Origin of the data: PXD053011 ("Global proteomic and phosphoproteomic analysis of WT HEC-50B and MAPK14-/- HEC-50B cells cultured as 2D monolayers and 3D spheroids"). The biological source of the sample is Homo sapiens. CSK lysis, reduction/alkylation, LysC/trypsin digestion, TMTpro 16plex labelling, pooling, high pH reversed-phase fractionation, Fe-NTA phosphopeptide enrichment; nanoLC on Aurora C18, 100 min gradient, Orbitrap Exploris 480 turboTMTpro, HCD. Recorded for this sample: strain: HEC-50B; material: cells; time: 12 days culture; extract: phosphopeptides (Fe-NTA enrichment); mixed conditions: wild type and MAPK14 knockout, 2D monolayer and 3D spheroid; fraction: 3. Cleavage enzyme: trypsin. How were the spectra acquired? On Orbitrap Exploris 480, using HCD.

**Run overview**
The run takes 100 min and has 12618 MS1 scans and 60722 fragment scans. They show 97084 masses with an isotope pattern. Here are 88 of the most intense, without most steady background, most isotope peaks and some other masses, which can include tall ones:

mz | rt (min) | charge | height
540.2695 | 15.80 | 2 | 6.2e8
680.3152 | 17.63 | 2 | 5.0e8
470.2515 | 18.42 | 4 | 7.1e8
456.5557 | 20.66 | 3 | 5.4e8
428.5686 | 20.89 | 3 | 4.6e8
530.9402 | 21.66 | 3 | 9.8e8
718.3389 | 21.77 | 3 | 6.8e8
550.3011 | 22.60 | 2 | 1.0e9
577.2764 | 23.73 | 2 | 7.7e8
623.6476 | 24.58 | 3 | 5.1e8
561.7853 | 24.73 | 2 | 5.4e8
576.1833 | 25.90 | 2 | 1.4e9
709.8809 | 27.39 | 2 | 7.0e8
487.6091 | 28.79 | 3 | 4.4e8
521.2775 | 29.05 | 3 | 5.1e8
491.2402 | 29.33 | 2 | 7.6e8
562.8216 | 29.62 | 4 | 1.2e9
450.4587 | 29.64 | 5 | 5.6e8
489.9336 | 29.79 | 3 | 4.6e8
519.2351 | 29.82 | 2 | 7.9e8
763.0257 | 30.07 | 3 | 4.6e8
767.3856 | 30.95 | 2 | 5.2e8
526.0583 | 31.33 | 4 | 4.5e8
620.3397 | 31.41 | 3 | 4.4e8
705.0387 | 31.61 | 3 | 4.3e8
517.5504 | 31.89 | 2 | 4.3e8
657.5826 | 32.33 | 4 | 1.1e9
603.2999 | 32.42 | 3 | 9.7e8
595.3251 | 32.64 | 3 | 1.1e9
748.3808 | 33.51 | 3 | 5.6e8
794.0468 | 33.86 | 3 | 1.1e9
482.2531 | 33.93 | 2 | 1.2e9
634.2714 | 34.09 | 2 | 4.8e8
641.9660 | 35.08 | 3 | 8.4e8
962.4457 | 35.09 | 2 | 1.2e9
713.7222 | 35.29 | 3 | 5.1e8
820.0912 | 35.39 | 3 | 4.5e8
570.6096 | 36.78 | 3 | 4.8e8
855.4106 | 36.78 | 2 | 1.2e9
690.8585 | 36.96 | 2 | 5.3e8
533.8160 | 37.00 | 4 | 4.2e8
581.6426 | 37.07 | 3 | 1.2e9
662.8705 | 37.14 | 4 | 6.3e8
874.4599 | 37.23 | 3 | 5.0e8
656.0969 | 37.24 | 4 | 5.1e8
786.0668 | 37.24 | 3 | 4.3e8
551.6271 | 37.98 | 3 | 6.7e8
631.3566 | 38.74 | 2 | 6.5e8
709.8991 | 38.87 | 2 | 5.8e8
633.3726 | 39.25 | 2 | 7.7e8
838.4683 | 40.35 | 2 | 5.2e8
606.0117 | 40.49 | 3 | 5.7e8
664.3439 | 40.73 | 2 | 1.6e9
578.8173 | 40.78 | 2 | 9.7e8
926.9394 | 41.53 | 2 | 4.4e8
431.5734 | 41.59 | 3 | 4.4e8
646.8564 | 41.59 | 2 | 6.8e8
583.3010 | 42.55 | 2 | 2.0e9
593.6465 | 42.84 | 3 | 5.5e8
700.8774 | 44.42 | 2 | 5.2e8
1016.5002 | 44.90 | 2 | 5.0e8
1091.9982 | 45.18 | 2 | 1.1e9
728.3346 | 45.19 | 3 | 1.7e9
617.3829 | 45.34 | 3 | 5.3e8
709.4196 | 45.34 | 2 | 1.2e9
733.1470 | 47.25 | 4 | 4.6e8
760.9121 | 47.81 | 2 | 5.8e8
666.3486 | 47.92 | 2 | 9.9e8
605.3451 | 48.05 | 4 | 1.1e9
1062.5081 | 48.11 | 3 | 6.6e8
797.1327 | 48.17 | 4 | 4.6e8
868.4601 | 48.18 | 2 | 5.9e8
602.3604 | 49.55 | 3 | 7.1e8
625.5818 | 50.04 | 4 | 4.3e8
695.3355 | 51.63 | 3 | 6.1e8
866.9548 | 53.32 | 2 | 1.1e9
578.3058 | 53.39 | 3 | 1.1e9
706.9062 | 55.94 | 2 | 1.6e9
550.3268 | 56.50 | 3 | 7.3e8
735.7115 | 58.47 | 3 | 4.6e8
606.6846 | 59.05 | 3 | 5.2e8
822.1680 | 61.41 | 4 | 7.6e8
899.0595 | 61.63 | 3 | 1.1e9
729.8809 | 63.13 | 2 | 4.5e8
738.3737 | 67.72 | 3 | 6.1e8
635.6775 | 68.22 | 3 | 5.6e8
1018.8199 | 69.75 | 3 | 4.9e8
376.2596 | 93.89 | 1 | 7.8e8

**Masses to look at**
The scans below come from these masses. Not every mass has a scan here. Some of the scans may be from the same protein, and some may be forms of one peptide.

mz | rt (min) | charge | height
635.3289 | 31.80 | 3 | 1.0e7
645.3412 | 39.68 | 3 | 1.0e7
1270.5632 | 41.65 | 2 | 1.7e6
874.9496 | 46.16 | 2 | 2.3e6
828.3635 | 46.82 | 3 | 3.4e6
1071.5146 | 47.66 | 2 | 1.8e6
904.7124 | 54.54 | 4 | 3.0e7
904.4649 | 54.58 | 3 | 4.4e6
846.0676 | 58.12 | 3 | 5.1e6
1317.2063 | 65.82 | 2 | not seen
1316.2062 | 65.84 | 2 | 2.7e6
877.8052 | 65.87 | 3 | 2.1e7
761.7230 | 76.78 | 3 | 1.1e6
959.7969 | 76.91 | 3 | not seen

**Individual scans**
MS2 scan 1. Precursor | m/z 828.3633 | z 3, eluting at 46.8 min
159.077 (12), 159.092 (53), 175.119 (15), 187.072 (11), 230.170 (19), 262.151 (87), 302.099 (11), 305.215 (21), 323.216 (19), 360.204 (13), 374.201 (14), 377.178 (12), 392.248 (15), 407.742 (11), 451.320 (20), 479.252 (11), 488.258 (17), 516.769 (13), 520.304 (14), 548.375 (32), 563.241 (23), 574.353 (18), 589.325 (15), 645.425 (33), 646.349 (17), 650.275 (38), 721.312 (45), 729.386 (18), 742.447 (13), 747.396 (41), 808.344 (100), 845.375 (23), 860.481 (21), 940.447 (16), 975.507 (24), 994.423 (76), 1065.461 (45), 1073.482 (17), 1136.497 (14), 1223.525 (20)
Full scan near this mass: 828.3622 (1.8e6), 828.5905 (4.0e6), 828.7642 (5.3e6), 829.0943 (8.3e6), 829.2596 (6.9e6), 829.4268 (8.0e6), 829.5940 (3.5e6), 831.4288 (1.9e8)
Assigned peaks: nothing assigned
Peptide: unassigned

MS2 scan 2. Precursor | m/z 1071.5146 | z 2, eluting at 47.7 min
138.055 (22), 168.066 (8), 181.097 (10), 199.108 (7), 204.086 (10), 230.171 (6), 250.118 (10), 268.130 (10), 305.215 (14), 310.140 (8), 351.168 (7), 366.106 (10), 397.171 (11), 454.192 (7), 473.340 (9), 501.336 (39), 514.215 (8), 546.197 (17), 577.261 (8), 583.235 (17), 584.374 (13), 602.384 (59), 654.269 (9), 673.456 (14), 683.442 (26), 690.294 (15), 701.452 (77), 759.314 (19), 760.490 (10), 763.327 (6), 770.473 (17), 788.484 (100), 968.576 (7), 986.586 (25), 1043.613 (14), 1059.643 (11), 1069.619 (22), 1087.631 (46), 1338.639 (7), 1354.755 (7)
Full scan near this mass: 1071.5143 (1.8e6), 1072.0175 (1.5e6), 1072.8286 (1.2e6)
Assigned peaks:
181.10: internal PT-H2O
199.11: internal PT
305.22: intact tag
366.11: internal PTS[Phospho]
473.34: a(2)
501.34: b(2)
514.22: internal PTEGE
584.37: b(3)-H2O
602.38: b(3)
673.46: a(4)
683.44: b(4)-H2O
690.29: y(7)
701.45: b(4)
759.31: y(8)-H3PO4
760.49: a(5)
770.47: b(5)-H2O
788.48: b(5)
968.58: b(7)-H2O
986.59: b(7)
1059.64: a(8)
1069.62: b(8)-H2O
1087.63: b(8)
1354.76: b(11)-H3PO4
Peptide: [TMTpro]-PVTVSPTTPTS[Phospho]PTEGEAS, 85% or something else, 15%
Source protein: Cytoplasmic dynein 1 light intermediate chain 1 (DYNC1LI1, Q9Y6G9)

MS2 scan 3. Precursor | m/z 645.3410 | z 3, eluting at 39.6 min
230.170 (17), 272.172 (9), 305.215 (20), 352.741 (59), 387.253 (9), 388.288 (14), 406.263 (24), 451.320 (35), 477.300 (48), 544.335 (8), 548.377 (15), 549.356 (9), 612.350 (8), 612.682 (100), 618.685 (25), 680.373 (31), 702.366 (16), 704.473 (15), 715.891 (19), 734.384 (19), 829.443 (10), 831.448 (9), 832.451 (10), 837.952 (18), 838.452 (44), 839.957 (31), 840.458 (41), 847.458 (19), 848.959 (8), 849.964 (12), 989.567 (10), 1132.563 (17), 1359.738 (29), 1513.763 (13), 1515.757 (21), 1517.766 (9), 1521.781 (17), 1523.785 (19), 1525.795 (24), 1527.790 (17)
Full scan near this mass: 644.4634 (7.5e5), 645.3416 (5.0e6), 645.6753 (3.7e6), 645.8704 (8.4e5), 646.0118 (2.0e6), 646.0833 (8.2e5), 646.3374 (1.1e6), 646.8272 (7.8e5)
Assigned peaks:
305.22: intact tag
352.74: y(3)^2+
387.25: y(4)-H3PO4^2+
406.26: b(1)
451.32: y(1)
477.30: b(2)
612.68: precursor-H3PO4^3+
680.37: y(9)-H3PO4^2+
704.47: y(3)
715.89: y(10)-H3PO4^2+
734.38: b(4)
989.57: y(6)-H3PO4
1132.56: b(8)-H3PO4
1359.74: y(9)-H3PO4
Peptide: [TMTpro]-TAPC[Carbamidomethyl]ISES[Phospho]PRK[TMTpro], 99%
Source protein: GAS2-like protein 3 (GAS2L3, Q86XJ1)

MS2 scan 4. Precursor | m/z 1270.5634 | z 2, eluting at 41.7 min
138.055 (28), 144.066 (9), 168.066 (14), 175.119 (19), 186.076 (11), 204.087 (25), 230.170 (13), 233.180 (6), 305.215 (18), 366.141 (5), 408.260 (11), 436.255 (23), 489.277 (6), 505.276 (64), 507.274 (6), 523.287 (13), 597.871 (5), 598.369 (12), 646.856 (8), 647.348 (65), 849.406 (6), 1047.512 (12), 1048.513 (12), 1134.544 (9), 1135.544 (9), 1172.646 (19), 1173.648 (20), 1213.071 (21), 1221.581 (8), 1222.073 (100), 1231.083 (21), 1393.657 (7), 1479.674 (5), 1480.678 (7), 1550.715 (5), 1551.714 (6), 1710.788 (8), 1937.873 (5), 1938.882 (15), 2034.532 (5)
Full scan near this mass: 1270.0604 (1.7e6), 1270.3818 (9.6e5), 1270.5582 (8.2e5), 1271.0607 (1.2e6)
Assigned peaks:
175.12: y(1)
305.22: intact tag
408.26: a(1)
436.26: b(1)
489.28: y(4)
505.28: b(2)-H3PO4
647.35: y(6)
849.41: y(8)
1047.51: y(10)
1048.51: y(10) M+1
1134.54: y(11)
1135.54: y(11) M+1
1479.67: y(15)
1480.68: y(15) M+1
1550.72: y(16)
1551.71: y(16) M+1
Peptide: [TMTpro]-MS[Phospho]PMGTASGSNSPTSDSASVQR via the M+1 peak, 45% or [TMTpro]-MSPMGT[Phospho]ASGSNSPTSDSASVQR via the M+1 peak, 45%
The fragments leave the site open.
Source protein: AN1-type zinc finger protein 5 (ZFAND5, O76080)

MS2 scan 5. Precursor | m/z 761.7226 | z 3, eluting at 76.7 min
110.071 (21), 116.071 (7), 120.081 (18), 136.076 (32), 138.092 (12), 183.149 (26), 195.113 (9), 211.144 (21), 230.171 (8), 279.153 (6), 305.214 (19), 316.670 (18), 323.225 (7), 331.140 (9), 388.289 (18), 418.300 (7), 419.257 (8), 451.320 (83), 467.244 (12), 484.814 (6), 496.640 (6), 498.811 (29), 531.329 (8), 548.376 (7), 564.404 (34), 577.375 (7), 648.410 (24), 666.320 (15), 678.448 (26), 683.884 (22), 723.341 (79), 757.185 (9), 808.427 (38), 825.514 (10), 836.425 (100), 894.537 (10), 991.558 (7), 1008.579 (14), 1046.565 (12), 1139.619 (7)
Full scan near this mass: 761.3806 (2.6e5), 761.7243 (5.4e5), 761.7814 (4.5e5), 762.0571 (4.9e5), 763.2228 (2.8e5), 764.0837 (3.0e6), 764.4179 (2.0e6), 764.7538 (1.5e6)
Assigned peaks:
120.08: immonium F
183.15: internal LP-CO
211.14: internal LP
305.21: intact tag
331.14: internal C[Carbamidomethyl]GL
419.26: b(2)
451.32: y(1)
564.40: y(2)
666.32: b(4)
678.45: y(3)
723.34: b(5)
808.43: a(6)
825.51: y(4)
836.43: b(6)
894.54: y(5)-H3PO4
1008.58: y(6)-H3PO4
1046.57: b(8)
1139.62: y(7)-H3PO4
Peptide: [TMTpro]-GGSC[Carbamidomethyl]GLPLMNS[Phospho]FNLK[TMTpro], 99%
Source protein: GATOR2 complex protein WDR24 (WDR24, Q96S15)

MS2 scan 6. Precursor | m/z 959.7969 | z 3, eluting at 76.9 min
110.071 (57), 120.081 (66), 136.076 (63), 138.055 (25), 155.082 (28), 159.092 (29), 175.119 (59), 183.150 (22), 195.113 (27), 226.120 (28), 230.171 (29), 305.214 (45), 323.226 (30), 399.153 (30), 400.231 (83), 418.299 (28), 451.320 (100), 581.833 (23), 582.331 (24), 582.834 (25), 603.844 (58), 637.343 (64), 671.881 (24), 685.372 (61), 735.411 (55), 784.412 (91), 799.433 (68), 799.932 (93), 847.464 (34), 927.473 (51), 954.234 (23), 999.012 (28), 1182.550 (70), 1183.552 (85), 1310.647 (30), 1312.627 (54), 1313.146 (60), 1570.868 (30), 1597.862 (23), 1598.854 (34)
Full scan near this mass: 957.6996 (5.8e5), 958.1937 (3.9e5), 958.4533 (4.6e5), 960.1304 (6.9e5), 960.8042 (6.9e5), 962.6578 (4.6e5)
Assigned peaks:
120.08: immonium F
136.08: immonium Y
175.12: y(1)
305.21: intact tag
399.15: internal PGED
400.23: y(3)
418.30: b(1)
603.84: b(7)^2+
637.34: y(6)-H3PO4
685.37: b(8)^2+
784.41: y(7)-H3PO4
799.43: b(10)^2+
799.93: b(10)^2+ M+1
1182.55: y(11)-H3PO4
1183.55: y(11)-H3PO4 M+1
1597.86: b(10)
1598.85: b(10) M+1
Peptide: [TMTpro]-LIRDFQEYVEPGEDFPAS[Phospho]PQR, 90%
Source protein: Cytoplasmic dynein 1 light intermediate chain 1 (DYNC1LI1, Q9Y6G9)

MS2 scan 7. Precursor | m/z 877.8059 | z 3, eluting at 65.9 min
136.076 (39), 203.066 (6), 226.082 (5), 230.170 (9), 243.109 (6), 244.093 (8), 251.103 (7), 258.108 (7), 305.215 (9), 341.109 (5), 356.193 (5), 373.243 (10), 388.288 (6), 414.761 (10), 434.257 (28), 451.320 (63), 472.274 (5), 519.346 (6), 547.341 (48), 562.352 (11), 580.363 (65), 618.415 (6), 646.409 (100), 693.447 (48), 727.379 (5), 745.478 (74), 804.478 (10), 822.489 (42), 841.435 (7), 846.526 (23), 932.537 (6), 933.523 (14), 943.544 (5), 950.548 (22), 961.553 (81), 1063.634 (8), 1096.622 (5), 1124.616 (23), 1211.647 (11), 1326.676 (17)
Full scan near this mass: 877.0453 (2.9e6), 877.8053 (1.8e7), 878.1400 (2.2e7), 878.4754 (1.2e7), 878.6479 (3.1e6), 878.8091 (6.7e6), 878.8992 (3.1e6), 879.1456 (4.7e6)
Assigned peaks:
136.08: immonium Y
203.07: internal SD
243.11: internal QN
244.09: internal DQ
251.10: internal YS
258.11: internal QE
305.22: intact tag
356.19: internal QNL
434.26: b(1)
451.32: y(1)
519.35: a(2)
547.34: b(2)
562.35: y(2)-H2O
580.36: y(2)
618.42: a(3)
646.41: b(3)
693.45: y(3)
745.48: b(4)
804.48: y(4)-H2O
822.49: y(4)
846.53: b(5)
932.54: y(5)-H2O
933.52: y(5)-NH3
943.54: b(6)-H2O
950.55: y(5)
961.55: b(6)
1063.63: y(6)
1096.62: a(7)
1124.62: b(7)
1211.65: b(8)
1326.68: b(9)
Peptide: [TMTpro]-EIVVTDYSDQNLQELEK[TMTpro], 99%
Source protein: Nicotinamide N-methyltransferase (NNMT, P40261)

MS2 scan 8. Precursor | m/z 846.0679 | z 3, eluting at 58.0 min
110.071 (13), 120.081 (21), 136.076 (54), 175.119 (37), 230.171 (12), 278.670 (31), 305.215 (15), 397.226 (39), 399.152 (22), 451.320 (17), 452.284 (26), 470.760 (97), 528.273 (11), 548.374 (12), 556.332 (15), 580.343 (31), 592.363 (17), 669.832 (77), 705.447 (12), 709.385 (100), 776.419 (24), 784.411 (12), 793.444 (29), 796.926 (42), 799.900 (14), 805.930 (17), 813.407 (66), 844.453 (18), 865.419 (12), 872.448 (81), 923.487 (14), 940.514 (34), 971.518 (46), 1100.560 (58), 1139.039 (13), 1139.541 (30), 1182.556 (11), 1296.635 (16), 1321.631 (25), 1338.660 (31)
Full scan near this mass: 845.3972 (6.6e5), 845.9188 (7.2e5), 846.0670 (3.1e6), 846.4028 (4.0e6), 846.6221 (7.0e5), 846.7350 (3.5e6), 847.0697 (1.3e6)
Assigned peaks:
120.08: immonium F
136.08: immonium Y
175.12: y(1)
278.67: y(4)^2+
305.22: intact tag
397.23: y(7)-H3PO4^2+
399.15: internal PGED
452.28: b(1)
470.76: y(8)-H3PO4^2+
528.27: y(9)-H3PO4^2+
556.33: y(4)
580.34: b(2)
669.83: y(12)-H3PO4^2+
709.39: b(3)
793.44: y(7)-H3PO4
813.41: precursor-H3PO4^3+
844.45: a(4)
865.42: y(15)-H3PO4^2+
872.45: b(4)
940.51: y(8)-H3PO4
971.52: b(5)
1100.56: b(6)
1338.66: y(12)-H3PO4
Peptide: [TMTpro]-FQEYVEPGEDFPAS[Phospho]PQRR, 99%
Source protein: Cytoplasmic dynein 1 light intermediate chain 1 (DYNC1LI1, Q9Y6G9)

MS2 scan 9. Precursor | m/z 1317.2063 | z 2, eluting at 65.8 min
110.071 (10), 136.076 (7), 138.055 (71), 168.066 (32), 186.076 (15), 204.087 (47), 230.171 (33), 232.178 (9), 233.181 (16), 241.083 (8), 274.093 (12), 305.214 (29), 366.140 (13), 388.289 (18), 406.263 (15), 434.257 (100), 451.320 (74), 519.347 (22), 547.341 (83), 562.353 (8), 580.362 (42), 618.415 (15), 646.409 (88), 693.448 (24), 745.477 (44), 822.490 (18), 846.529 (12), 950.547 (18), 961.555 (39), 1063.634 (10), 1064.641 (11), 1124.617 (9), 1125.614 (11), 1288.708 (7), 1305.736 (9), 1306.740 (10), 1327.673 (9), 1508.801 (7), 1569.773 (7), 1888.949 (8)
Assigned peaks:
136.08: immonium Y
305.21: intact tag
406.26: a(1)
434.26: b(1)
451.32: y(1)
519.35: a(2)
547.34: b(2)
562.35: y(2)-H2O
580.36: y(2)
618.42: a(3)
646.41: b(3)
693.45: y(3)
745.48: b(4)
822.49: y(4)
846.53: b(5)
950.55: y(5)
961.56: b(6)
1063.63: y(6)
1064.64: y(6) M+1
1124.62: b(7)
1125.61: b(7) M+1
1288.71: y(8)-NH3
1305.74: y(8)
1306.74: y(8) M+1
Peptide: [TMTpro]-EIVVTDYSDQNLQELEK[TMTpro] via the M+2 peak, 98%
Source protein: Nicotinamide N-methyltransferase (NNMT, P40261)

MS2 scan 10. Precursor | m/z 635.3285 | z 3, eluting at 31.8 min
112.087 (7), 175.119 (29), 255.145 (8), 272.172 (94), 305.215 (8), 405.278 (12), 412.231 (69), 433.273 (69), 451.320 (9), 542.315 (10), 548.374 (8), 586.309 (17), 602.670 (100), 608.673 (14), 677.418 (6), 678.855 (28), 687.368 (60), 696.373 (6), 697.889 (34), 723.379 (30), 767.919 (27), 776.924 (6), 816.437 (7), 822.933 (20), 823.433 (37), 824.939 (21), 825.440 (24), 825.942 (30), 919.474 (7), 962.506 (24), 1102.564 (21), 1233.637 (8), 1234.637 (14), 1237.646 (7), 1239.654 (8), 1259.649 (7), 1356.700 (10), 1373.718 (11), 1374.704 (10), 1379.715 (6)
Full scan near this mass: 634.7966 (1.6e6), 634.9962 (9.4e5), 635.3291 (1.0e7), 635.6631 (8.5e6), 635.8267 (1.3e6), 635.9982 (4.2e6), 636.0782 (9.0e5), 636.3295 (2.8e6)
Assigned peaks:
112.09: immonium R-NH3
175.12: y(1)
255.15: y(2)-NH3
272.17: y(2)
305.22: intact tag
405.28: a(1)
412.23: y(4)-H3PO4
433.27: b(1)
542.32: b(8)^2+
602.67: precursor-H3PO4^3+
687.37: y(14)-H3PO4^2+
697.89: b(11)^2+
723.38: y(7)-H3PO4
767.92: b(13)-H3PO4^2+
1373.72: y(14)-H3PO4
Peptide: [TMTpro]-QPPTAAGRPVDAS[Phospho]PR, 90%
Source protein: Cytoplasmic dynein 1 light intermediate chain 1 (DYNC1LI1, Q9Y6G9)

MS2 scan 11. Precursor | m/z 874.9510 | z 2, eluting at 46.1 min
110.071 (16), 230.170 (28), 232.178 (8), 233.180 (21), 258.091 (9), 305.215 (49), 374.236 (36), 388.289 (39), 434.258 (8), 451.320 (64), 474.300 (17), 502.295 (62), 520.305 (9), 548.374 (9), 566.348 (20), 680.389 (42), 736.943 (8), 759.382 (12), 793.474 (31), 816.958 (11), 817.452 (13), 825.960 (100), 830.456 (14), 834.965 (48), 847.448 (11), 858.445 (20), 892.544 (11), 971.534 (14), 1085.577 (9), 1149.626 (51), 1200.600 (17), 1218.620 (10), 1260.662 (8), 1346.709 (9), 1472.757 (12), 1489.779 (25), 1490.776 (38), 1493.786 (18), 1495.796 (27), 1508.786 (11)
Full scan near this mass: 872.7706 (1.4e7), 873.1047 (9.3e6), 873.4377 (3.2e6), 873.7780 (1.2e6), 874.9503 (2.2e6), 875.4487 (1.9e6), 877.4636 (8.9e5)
Assigned peaks:
258.09: internal PC[Carbamidomethyl]
305.22: intact tag
451.32: y(1)
502.30: b(2)-H3PO4
566.35: y(2)
680.39: y(3)
759.38: b(4)-H3PO4
793.47: y(4)
825.96: precursor-H3PO4^2+
858.45: b(5)-H3PO4
892.54: y(5)
971.53: b(6)-H3PO4
1085.58: b(7)-H3PO4
1149.63: y(7)
1200.60: b(8)-H3PO4
1260.66: y(8)-NH3
Peptide: [TMTpro]-S[Phospho]QPC[Carbamidomethyl]VLNDK[TMTpro], 99%
Source protein: Protein FAM53B (FAM53B, Q14153)

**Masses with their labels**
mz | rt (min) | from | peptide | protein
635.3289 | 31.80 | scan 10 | [TMTpro]-QPPTAAGRPVDAS[Phospho]PR | DYNC1LI1
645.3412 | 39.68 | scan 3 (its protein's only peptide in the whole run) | [TMTpro]-TAPC[Carbamidomethyl]ISES[Phospho]PRK[TMTpro] | GAS2L3 (rests on one peptide)
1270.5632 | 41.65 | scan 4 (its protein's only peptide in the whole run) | [TMTpro]-MS[Phospho]PMGTASGSNSPTSDSASVQR via the M+1 peak (site uncertain) | ZFAND5 (rests on one peptide)
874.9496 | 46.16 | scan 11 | [TMTpro]-S[Phospho]QPC[Carbamidomethyl]VLNDK[TMTpro] | FAM53B
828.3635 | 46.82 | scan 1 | not assigned | -
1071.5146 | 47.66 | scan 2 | [TMTpro]-PVTVSPTTPTS[Phospho]PTEGEAS | DYNC1LI1
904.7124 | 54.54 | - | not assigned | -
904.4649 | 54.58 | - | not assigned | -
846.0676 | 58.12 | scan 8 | [TMTpro]-FQEYVEPGEDFPAS[Phospho]PQRR | DYNC1LI1
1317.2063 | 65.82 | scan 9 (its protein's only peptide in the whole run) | [TMTpro]-EIVVTDYSDQNLQELEK[TMTpro] via the M+2 peak | NNMT (rests on one peptide)
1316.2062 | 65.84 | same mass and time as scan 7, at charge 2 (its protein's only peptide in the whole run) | [TMTpro]-EIVVTDYSDQNLQELEK[TMTpro] | NNMT (rests on one peptide)
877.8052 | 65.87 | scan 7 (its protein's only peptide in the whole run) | [TMTpro]-EIVVTDYSDQNLQELEK[TMTpro] | NNMT (rests on one peptide)
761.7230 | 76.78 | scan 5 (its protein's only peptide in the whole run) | [TMTpro]-GGSC[Carbamidomethyl]GLPLMNS[Phospho]FNLK[TMTpro] | WDR24 (rests on one peptide)
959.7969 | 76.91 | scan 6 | [TMTpro]-LIRDFQEYVEPGEDFPAS[Phospho]PQR | DYNC1LI1

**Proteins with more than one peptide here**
- Scans 2, 6, 8 and 10: 4 peptides of Cytoplasmic dynein 1 light intermediate chain 1 (DYNC1LI1, Q9Y6G9). These scans cover residues 190-211, 386-400 and 506-523 of its 523 residues.